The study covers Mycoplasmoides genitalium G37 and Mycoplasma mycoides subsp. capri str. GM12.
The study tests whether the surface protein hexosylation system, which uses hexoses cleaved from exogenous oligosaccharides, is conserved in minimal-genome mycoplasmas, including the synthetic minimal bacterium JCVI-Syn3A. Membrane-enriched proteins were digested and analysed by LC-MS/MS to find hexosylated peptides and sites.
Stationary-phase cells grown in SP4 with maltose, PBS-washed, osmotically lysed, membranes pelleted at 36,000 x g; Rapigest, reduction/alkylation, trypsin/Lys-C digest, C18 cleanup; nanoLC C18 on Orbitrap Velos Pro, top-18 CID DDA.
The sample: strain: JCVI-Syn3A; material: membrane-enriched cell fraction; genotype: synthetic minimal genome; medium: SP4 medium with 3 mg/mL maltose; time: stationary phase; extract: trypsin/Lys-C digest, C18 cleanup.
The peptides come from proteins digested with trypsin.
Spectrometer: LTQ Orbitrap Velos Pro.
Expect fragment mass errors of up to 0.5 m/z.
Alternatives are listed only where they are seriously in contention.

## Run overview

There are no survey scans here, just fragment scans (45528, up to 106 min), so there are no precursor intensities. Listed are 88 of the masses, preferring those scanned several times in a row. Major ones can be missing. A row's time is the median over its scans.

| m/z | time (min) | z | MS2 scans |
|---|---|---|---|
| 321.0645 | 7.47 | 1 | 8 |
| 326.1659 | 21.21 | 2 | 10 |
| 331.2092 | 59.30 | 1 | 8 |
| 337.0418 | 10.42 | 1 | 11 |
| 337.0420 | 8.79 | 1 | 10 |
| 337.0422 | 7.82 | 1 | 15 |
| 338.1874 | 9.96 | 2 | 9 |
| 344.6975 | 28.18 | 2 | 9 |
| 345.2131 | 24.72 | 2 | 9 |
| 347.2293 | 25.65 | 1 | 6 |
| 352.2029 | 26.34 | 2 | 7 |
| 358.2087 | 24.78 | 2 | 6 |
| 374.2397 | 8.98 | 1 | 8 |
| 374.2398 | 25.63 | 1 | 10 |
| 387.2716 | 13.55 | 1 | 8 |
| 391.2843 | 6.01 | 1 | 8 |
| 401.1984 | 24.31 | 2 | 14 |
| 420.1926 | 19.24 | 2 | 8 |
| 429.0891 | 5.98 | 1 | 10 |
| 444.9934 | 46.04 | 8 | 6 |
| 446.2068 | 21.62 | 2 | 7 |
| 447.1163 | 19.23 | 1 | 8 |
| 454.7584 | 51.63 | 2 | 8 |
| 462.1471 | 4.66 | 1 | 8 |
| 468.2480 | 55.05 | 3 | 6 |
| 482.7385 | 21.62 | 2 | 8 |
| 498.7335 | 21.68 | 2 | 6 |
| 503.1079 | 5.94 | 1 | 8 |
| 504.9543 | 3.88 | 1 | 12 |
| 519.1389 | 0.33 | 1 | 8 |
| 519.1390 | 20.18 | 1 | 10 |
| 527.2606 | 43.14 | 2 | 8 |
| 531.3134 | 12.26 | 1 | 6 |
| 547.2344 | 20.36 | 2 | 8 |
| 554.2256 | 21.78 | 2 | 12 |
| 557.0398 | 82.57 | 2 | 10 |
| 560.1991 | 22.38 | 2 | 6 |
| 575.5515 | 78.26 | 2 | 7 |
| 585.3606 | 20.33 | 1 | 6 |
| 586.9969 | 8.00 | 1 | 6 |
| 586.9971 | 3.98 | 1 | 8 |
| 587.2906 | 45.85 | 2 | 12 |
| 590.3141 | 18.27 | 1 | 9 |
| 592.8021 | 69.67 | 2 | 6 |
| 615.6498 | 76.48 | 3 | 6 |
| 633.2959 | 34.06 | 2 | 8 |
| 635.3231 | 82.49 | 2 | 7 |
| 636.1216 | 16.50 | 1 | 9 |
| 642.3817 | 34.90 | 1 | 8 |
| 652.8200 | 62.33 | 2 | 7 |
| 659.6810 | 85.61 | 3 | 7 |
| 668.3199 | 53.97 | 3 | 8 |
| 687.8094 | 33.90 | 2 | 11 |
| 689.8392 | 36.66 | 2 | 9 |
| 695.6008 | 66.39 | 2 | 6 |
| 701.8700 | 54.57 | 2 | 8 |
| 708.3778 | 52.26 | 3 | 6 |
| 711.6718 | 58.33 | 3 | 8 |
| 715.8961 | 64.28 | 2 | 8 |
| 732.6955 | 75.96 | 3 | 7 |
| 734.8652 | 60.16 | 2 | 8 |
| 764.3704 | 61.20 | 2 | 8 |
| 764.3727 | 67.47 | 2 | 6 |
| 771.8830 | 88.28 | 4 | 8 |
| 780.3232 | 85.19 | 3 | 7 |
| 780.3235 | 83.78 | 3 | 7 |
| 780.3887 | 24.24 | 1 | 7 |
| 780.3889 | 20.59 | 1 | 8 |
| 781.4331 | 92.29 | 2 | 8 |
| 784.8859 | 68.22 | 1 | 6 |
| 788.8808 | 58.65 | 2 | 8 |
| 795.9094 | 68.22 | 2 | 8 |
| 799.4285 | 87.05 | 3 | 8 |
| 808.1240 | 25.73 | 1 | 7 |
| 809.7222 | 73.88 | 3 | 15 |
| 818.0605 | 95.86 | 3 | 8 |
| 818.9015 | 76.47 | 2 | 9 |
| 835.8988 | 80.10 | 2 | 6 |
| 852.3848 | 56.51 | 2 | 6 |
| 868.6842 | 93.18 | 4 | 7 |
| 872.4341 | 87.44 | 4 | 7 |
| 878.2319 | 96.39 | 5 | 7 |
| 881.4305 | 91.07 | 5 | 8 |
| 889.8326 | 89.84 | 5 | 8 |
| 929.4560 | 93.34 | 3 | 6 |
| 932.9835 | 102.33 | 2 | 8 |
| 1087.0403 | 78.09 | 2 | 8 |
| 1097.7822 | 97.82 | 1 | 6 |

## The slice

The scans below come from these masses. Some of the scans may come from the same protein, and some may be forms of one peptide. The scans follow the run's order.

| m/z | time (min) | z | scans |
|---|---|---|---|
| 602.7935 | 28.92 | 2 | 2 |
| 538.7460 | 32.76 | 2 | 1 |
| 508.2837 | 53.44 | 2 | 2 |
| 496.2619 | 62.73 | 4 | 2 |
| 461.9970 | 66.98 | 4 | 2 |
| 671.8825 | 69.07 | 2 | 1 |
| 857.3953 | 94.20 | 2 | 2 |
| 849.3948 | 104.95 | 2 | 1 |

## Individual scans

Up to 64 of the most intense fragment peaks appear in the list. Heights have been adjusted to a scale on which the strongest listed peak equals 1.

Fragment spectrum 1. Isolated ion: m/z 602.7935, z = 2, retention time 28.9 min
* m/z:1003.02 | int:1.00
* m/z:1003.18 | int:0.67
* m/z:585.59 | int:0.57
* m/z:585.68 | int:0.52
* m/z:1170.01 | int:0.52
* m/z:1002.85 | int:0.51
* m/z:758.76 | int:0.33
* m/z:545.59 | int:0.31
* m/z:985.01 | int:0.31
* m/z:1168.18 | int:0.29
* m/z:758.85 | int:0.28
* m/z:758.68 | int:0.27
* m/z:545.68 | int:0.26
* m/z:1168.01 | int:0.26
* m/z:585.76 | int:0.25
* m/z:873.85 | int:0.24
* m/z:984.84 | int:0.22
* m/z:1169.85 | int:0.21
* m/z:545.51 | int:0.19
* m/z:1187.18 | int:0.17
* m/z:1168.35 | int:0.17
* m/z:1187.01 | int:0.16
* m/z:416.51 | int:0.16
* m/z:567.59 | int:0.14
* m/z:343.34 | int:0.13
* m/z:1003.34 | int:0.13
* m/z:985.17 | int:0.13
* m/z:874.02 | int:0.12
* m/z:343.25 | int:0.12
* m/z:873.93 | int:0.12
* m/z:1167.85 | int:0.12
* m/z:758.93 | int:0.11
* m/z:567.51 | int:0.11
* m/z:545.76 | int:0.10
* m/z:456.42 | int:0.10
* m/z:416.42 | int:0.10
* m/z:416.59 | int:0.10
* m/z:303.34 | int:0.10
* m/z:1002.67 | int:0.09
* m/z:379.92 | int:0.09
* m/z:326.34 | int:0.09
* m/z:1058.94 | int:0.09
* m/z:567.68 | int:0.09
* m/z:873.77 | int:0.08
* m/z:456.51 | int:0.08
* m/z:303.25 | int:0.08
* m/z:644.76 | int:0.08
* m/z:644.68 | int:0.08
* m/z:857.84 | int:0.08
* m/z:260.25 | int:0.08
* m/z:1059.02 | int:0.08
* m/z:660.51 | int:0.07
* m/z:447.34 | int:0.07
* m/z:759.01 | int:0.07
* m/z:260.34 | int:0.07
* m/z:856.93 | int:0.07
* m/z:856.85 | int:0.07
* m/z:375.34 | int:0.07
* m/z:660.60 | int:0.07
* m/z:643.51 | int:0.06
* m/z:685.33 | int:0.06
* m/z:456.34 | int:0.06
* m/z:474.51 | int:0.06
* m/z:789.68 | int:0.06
Top hit: SDEDNVEIRK (confidence 90%)
Peak assignments: 303.34 y(2) +RK; 416.51 y(3) +I; 545.59 y(4) +E; 644.76 y(5) +V; 758.76 y(6) +N; 379.92 y(6)²⁺; 873.85 y(7) +D; 1003.02 y(8) +E; 447.34 b(4); 660.51 b(6) +NV; 789.68 b(7) +E; 1058.94 b(9) +IR; 856.93 y(7)-NH3; 984.84 y(8)-H2O; 643.51 b(6)-NH3

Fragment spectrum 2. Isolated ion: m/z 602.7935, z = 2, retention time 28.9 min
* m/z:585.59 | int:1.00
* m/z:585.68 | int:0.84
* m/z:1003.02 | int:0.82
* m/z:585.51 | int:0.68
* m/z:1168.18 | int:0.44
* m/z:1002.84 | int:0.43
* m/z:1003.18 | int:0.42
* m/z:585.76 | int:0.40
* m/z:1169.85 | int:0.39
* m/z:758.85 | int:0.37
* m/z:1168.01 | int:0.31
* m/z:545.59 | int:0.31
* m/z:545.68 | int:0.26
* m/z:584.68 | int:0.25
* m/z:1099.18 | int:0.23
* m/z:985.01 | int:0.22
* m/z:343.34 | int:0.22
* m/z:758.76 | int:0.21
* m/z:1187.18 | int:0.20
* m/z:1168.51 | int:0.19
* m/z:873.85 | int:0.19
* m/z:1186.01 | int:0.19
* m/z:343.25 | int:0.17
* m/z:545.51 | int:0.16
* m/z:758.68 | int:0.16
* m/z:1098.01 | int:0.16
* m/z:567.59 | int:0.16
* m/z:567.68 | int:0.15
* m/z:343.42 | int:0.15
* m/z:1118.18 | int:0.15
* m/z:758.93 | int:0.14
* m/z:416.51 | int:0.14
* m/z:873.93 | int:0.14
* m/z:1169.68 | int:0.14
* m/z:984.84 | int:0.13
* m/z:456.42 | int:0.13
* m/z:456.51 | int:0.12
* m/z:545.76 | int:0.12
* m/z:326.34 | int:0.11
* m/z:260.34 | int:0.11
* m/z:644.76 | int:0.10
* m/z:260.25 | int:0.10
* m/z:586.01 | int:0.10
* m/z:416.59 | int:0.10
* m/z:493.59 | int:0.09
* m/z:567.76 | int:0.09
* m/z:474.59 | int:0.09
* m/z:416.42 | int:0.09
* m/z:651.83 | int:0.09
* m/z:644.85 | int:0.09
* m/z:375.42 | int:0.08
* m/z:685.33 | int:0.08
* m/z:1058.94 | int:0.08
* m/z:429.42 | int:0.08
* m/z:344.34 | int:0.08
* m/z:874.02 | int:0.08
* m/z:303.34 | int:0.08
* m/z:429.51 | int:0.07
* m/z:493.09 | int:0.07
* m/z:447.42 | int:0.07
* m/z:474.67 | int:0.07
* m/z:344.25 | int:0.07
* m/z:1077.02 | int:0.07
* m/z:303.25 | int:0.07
The same precursor as scan 1 and at about the same time. Recurring here: that scan's b(9), y(2), y(3), y(4), y(5), y(6), y(7) and y(8).
Top hit: SDEDNVEIRK (confidence 90%)
Peak assignments: 303.34 y(2) +RK; 416.51 y(3) +I; 545.59 y(4) +E; 644.76 y(5) +V; 758.85 y(6) +N; 873.85 y(7) +D; 1003.02 y(8) +E; 447.42 b(4); 1058.94 b(9); 984.84 y(8)-H2O; 493.09 y(8)-H2O²⁺; 429.42 b(4)-H2O

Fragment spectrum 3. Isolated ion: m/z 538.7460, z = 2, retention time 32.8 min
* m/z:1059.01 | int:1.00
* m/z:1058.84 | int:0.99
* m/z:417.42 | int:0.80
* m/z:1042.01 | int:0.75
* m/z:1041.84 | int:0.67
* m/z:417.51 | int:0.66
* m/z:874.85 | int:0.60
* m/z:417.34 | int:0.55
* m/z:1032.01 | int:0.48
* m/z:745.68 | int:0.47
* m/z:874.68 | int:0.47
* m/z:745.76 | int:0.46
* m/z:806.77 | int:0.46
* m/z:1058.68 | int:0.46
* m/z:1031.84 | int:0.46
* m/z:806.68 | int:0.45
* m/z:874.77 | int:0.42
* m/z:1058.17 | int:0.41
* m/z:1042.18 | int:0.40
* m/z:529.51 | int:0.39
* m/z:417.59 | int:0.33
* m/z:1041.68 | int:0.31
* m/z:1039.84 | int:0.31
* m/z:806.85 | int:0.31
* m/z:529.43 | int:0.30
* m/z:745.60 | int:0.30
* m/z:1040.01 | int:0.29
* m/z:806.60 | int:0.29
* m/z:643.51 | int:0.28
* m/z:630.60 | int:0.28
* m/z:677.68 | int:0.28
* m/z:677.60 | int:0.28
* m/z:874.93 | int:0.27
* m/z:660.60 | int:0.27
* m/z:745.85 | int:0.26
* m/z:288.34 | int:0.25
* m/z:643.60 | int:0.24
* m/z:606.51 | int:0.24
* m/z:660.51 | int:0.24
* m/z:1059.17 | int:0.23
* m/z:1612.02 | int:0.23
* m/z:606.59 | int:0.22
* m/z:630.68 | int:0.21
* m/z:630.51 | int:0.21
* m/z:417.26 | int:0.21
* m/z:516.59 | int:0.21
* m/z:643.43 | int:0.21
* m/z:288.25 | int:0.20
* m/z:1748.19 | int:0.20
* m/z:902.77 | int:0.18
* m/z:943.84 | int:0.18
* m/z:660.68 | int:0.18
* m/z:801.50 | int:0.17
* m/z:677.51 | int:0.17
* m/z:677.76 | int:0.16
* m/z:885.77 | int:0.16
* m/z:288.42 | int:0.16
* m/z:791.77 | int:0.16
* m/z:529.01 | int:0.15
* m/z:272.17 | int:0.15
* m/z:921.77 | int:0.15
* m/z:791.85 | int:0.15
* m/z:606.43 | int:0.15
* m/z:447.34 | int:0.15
Against scan 1, this peptide measures about 128.10 Da lighter. The peaks in common include that scan's b(4) and b(6). Moved by the same mass: that scan's y(3) to 288.34 (y(2) here), y(4) to 417.42 (y(3) here), y(5) to 516.59 (y(4) here), y(6) to 630.60 (y(5) here), y(7) to 745.68 (y(6) here).
Top hit: SDEDNVEIR (confidence 90%)
Peak assignments: 288.34 y(2) +IR; 417.42 y(3) +E; 516.59 y(4) +V; 630.60 y(5) +N; 745.68 y(6) +D; 874.85 y(7) +E; 447.34 b(4); 660.60 b(6) +NV; 902.77 b(8) +EI; 643.51 b(6)-NH3; 529.51 parent-H2O²⁺

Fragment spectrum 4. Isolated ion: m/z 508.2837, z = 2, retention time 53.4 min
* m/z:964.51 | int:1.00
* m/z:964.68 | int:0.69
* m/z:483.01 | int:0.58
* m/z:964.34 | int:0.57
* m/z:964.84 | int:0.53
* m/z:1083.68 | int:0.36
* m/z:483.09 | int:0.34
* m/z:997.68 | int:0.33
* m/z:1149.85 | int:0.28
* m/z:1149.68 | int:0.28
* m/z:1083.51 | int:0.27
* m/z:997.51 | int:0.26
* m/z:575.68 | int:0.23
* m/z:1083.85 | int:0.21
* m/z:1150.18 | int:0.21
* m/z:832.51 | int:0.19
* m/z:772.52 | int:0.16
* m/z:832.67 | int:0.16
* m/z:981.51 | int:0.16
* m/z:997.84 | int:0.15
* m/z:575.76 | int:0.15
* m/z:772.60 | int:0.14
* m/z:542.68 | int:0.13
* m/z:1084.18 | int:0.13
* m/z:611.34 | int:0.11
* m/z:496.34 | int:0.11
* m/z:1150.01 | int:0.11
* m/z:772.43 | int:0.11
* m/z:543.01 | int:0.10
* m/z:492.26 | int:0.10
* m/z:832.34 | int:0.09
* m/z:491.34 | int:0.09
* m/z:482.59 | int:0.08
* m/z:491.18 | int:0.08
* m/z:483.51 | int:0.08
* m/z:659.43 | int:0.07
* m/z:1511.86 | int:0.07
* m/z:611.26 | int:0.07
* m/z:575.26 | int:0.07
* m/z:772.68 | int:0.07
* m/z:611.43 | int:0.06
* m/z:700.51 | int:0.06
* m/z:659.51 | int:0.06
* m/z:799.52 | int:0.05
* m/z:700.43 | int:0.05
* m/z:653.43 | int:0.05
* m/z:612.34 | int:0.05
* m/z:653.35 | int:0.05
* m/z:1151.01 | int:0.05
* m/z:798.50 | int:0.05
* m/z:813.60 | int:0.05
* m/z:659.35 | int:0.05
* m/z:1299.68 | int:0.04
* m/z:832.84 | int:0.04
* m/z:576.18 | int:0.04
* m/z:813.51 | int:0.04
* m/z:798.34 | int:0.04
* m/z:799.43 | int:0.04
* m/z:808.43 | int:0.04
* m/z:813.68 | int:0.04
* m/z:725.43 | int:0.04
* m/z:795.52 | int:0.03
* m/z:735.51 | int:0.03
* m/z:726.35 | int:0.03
Top hit: AMLGTGQLPK (confidence 60%)
Peak assignments: 542.68 y(5); 700.51 y(7) +GT; 813.60 y(8) +L; 659.43 b(7); 772.52 b(8) +L; 795.52 y(8)-H2O

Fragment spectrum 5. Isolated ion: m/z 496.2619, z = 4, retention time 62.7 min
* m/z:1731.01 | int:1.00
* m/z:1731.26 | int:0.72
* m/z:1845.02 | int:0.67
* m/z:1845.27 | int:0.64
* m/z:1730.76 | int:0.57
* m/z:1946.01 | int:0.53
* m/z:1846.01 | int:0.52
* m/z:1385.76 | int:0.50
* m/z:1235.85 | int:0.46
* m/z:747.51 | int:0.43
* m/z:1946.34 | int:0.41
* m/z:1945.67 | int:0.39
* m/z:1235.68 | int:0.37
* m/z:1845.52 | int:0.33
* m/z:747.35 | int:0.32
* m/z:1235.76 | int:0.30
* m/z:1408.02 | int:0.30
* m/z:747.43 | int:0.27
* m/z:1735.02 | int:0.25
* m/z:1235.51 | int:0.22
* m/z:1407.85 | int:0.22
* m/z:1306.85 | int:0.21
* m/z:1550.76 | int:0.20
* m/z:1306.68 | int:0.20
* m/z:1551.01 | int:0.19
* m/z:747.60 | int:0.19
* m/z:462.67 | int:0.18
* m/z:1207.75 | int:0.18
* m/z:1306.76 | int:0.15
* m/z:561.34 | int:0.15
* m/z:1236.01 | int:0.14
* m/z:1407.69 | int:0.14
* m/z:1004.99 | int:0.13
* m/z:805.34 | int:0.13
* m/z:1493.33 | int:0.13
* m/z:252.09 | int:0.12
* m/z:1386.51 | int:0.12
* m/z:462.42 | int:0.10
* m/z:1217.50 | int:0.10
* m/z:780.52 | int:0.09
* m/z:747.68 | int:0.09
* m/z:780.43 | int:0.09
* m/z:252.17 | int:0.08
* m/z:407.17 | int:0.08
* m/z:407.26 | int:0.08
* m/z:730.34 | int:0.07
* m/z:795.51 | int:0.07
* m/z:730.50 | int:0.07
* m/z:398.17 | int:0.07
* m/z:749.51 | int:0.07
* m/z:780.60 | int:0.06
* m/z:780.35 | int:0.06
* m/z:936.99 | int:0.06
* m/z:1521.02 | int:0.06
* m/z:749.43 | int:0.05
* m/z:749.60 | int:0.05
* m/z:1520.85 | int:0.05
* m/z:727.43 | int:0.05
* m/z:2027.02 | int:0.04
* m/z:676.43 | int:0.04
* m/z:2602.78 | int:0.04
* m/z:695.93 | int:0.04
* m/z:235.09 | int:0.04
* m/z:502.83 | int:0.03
Top hit: HNPLLTHSTPHWEIATK (confidence 99%)
Peak assignments: 561.34 y(5); 747.51 y(6) +W; 1306.85 y(11); 1408.02 y(12) +T; 1521.02 y(13) +L; 1731.01 y(15) +PL; 1845.02 y(16) +N; 252.09 b(2) +HN; 462.42 b(4) +PL; 676.43 b(6) +LT; 1235.85 b(11); 1550.76 b(13) +WE; 1735.02 b(15) +IA; 730.34 y(6)-NH3; 235.09 b(2)-NH3; 795.51 b(7)-H2O; 1207.75 a(11)

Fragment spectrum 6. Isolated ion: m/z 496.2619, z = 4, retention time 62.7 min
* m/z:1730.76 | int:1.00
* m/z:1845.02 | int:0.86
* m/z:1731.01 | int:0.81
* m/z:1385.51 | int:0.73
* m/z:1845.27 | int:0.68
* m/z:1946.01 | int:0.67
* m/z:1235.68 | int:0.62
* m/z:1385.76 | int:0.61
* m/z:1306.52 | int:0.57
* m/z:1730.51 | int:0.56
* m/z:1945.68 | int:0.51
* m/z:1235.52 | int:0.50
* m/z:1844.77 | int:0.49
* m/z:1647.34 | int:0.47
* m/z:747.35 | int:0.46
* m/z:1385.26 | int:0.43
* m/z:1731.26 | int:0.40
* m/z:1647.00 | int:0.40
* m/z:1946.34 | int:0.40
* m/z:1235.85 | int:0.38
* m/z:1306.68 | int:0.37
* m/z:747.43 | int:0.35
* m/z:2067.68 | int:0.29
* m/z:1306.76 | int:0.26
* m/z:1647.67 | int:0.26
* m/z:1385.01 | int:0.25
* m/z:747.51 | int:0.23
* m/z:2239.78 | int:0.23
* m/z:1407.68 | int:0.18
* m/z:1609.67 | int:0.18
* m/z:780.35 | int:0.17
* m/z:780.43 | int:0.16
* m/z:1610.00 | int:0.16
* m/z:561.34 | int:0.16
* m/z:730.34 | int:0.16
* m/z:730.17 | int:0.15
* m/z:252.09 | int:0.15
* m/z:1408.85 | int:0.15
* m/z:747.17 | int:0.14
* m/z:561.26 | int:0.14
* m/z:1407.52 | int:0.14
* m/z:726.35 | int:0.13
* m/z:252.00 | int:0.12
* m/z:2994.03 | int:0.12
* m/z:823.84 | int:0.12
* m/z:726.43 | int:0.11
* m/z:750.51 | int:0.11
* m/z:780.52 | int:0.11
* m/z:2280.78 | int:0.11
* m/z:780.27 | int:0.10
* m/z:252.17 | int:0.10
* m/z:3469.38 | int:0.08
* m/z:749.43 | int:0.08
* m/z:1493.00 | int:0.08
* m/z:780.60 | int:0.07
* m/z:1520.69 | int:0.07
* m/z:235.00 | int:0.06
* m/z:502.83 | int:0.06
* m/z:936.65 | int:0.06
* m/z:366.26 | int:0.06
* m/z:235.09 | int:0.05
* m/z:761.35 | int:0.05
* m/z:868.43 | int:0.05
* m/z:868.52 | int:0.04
The same precursor as scan 5 and at about the same time. Shared peaks include scan 5's b(11), y(5), y(6), y(11), y(12), y(13), y(15) and y(16).
Top hit: HNPLLTHSTPHWEIATK (confidence 99%)
Peak assignments: 561.34 y(5); 747.35 y(6) +W; 1306.52 y(11); 1407.68 y(12) +T; 1520.69 y(13) +L; 761.35 y(13)²⁺; 1730.76 y(15) +PL; 1845.02 y(16) +N; 252.09 b(2) +HN; 1235.68 b(11); 868.43 b(15)²⁺; 730.34 y(6)-NH3; 235.00 b(2)-NH3; 823.84 b(14)-H2O²⁺ or b(14)-NH3²⁺; 1408.85 y(12) 13C

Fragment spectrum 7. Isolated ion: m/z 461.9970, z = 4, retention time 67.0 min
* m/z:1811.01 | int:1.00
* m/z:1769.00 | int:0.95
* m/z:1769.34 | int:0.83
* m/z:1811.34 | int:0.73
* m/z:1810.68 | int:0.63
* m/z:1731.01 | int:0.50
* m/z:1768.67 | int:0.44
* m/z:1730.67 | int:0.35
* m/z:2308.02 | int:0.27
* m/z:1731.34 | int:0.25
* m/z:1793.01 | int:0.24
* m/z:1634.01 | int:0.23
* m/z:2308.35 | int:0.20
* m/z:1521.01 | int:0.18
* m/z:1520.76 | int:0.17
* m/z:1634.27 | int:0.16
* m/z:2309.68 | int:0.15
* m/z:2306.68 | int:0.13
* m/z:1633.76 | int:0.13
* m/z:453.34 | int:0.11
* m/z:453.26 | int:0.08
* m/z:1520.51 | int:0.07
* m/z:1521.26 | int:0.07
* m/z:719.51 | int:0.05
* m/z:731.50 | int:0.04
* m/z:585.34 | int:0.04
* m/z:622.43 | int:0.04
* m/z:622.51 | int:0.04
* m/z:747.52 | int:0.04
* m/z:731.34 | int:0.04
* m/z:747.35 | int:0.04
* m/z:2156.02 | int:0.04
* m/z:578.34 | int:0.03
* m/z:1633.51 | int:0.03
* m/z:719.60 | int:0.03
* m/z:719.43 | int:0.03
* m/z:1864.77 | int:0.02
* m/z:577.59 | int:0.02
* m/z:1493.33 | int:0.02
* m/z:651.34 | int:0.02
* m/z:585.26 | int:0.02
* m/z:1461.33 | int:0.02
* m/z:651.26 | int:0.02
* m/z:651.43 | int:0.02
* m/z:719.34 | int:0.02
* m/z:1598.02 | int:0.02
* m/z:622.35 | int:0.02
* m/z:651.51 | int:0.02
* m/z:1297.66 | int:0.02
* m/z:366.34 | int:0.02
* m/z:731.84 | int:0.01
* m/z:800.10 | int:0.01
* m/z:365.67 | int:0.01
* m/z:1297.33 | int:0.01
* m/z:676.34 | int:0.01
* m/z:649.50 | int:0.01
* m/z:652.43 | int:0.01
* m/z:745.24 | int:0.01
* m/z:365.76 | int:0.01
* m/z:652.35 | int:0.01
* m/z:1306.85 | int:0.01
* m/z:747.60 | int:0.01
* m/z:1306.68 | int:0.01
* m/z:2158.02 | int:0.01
Top hit: NPLLTHSTPHWEIATK (confidence 45%)
Peak assignments: 747.52 y(6); 585.34 y(10)²⁺; 1306.85 y(11) +H; 1521.01 y(13) +LT; 1634.01 y(14) +L; 1731.01 y(15) +P; 1598.02 b(14)

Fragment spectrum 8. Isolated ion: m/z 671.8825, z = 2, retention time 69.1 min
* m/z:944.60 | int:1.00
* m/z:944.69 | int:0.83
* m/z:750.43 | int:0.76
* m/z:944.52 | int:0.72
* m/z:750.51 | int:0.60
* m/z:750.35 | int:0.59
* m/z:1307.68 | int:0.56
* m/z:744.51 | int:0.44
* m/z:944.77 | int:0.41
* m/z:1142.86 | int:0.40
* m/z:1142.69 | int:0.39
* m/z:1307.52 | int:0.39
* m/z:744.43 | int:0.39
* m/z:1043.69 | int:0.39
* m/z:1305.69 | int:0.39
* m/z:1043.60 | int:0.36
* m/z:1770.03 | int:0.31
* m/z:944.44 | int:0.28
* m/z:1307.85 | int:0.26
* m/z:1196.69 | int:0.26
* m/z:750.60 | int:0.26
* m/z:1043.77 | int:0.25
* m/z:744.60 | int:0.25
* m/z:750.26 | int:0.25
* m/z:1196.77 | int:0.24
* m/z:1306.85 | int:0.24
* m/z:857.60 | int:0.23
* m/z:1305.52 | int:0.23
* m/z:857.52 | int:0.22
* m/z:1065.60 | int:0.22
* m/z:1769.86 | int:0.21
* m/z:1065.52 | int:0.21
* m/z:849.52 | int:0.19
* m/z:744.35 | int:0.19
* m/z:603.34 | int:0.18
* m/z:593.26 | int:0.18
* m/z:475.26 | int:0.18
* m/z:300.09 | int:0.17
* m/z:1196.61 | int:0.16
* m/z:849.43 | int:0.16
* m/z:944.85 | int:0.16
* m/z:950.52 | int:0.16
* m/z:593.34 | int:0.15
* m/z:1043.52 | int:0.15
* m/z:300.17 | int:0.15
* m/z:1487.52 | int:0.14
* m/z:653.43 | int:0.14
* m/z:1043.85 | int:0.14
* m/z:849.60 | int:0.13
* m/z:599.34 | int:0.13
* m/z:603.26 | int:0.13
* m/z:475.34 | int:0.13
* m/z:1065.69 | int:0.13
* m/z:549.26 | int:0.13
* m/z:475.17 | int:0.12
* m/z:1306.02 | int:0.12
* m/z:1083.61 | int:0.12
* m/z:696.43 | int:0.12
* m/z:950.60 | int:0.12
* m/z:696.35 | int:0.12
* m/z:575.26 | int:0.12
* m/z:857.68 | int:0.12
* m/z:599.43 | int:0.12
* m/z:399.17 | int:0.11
Top hit: AEVVSLNEQIIK (confidence 90%)
Peak assignments: 744.51 y(6); 857.60 y(7) +L; 944.60 y(8) +S; 1043.69 y(9) +V; 1142.86 y(10) +V; 300.09 b(3) +AEV; 399.17 b(4) +V; 599.34 b(6) +SL; 1083.61 b(10); 1196.69 b(11) +I; 696.43 b(7)-NH3; 1065.60 b(10)-H2O

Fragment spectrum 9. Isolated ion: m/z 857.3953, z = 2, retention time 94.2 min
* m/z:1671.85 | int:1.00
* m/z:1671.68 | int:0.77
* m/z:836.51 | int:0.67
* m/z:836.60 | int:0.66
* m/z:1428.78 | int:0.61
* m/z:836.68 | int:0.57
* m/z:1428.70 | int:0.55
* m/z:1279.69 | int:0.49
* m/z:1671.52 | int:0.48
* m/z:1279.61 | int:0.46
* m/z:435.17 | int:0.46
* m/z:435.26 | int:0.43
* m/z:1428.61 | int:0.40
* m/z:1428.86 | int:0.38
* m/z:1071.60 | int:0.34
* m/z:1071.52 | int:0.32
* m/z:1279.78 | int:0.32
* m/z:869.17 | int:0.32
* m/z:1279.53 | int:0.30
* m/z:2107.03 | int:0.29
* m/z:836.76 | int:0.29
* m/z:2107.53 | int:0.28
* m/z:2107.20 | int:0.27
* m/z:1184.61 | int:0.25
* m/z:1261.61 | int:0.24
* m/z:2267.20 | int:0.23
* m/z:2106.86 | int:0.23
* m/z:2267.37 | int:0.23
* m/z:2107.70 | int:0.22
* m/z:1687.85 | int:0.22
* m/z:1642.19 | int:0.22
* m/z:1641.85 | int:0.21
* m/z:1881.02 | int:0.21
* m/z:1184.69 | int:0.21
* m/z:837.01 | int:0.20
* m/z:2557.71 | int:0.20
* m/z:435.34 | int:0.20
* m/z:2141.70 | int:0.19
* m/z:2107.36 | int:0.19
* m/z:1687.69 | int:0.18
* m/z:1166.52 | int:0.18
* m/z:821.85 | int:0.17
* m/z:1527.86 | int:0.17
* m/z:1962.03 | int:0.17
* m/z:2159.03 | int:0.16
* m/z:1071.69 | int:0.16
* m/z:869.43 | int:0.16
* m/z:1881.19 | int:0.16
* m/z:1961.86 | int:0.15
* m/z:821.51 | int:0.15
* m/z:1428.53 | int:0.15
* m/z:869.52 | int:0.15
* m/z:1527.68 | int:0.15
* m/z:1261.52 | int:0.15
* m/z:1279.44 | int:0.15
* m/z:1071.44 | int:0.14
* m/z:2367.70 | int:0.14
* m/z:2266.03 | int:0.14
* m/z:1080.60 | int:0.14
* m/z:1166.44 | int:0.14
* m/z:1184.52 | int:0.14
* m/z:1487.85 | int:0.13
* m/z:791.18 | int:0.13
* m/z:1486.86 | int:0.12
Top hit: DAEDVLNM(ox)FDLPYR (confidence 90%)
Peak assignments: 435.17 y(3) +PYR; 1071.60 y(8); 1184.61 y(9) +L; 1527.86 y(12) +EDV; 1166.52 b(10); 1279.69 b(11) +L; 791.18 y(13)-H2O²⁺; 1261.61 b(11)-H2O

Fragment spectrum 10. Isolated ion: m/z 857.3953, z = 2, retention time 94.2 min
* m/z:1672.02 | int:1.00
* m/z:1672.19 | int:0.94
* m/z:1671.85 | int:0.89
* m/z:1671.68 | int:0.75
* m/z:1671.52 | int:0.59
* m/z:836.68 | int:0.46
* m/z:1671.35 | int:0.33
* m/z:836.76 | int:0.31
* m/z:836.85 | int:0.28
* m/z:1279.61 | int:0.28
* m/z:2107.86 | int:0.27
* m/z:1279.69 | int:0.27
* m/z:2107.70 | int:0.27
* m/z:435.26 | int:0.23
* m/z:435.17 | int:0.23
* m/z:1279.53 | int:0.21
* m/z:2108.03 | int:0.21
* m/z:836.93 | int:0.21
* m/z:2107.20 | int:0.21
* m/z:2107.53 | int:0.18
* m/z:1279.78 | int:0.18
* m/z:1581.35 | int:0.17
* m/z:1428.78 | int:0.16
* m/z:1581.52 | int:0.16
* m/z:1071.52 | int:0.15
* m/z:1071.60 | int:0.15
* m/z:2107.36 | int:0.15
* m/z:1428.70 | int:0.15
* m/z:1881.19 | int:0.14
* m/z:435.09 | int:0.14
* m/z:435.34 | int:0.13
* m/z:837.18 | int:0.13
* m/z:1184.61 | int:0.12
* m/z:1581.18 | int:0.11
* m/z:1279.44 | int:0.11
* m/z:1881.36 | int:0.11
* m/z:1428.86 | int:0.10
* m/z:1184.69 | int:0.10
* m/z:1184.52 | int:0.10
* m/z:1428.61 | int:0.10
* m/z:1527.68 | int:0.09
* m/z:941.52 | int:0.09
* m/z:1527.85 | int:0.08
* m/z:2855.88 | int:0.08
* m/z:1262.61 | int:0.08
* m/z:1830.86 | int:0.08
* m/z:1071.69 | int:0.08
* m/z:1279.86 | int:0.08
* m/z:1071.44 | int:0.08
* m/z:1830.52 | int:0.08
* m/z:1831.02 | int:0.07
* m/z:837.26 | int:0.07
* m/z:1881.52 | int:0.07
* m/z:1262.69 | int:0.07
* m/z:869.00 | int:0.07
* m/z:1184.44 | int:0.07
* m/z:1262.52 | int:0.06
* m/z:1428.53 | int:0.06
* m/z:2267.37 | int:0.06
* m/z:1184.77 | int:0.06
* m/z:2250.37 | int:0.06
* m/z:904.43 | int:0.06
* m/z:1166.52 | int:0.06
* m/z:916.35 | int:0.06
Same precursor as scan 9 and at about the same time. Shared peaks include that scan's b(10), b(11), y(3), y(8), y(9) and y(12).
Top hit: DAEDVLNM(ox)FDLPYR (confidence 90%)
Peak assignments: 435.26 y(3) +PYR; 1071.52 y(8); 1184.61 y(9) +L; 1527.68 y(12) +EDV; 904.43 b(8); 1166.52 b(10) +FD; 1279.61 b(11) +L; 1262.61 b(11)-NH3

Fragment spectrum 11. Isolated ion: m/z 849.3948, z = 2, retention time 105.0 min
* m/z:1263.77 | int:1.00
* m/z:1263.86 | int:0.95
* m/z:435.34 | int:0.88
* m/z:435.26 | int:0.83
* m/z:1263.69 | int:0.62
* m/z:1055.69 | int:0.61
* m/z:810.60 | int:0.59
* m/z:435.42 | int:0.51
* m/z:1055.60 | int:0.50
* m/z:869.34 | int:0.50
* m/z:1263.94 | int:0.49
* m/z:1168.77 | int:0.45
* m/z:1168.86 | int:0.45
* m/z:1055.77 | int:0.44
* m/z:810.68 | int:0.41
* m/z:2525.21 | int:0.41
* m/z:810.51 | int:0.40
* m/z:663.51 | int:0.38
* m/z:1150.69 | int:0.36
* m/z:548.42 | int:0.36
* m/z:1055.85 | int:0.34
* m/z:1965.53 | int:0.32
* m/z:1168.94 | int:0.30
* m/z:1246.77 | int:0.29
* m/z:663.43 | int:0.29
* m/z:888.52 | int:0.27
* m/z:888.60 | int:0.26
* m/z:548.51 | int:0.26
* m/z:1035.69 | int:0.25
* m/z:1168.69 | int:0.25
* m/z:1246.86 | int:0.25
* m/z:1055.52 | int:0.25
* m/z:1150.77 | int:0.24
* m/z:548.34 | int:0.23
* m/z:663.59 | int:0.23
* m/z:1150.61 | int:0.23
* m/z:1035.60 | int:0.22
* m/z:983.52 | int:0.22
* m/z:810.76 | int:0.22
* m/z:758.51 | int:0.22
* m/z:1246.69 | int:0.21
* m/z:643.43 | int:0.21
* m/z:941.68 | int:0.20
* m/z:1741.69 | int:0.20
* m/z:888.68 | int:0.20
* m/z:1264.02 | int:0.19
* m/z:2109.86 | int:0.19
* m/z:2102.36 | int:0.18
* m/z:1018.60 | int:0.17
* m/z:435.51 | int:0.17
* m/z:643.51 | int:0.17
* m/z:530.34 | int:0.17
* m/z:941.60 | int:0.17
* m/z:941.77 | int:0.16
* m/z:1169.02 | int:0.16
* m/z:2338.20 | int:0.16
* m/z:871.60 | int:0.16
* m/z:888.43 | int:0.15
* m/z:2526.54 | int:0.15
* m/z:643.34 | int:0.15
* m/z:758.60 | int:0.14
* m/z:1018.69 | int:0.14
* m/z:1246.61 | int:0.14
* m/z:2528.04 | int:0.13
Compared with scan 9, this peptide measures about 16.00 Da lighter. The peaks in common include scan 9's y(3). Shifted by that mass: scan 9's b(10) to 1150.69, b(11) to 1263.77, y(8) to 1055.69, y(9) to 1168.77.
Top hit: DAEDVLNMFDLPYR (confidence 99%)
Peak assignments: 435.34 y(3) +PYR; 548.42 y(4) +L; 663.51 y(5) +D; 810.60 y(6) +F; 941.68 y(7) +M; 1055.69 y(8) +N; 1168.77 y(9) +L; 530.34 b(5); 643.43 b(6) +L; 888.52 b(8) +NM; 1035.69 b(9) +F; 1150.69 b(10) +D; 1263.77 b(11) +L; 871.60 b(8)-NH3; 1018.60 b(9)-NH3; 1246.77 b(11)-NH3

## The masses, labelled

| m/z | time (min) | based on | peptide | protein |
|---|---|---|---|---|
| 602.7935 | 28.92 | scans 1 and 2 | SDEDNVEIRK | serS |
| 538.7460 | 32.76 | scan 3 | SDEDNVEIR | serS |
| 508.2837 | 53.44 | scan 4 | AMLGTGQLPK (uncertain) | serS, if the peptide is right |
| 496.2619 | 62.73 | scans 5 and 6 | HNPLLTHSTPHWEIATK | serS |
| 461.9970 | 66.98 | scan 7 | NPLLTHSTPHWEIATK (only a guess) | serS, if the peptide is right |
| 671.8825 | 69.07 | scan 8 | AEVVSLNEQIIK | serS |
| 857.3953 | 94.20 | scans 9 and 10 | DAEDVLNM(ox)FDLPYR | serS |
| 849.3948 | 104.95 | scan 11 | DAEDVLNMFDLPYR | serS |

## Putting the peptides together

- Scans 1, 2, 3, 5, 6, 8, 9, 10 and 11: 5 peptides of Serine--tRNA ligase (serS, Q6MUG5, Mycoplasma mycoides). These scans cover residues 78-89, 121-130, 133-149 and 305-318 of its 422 residues. Scans 4 and 7 may belong here too.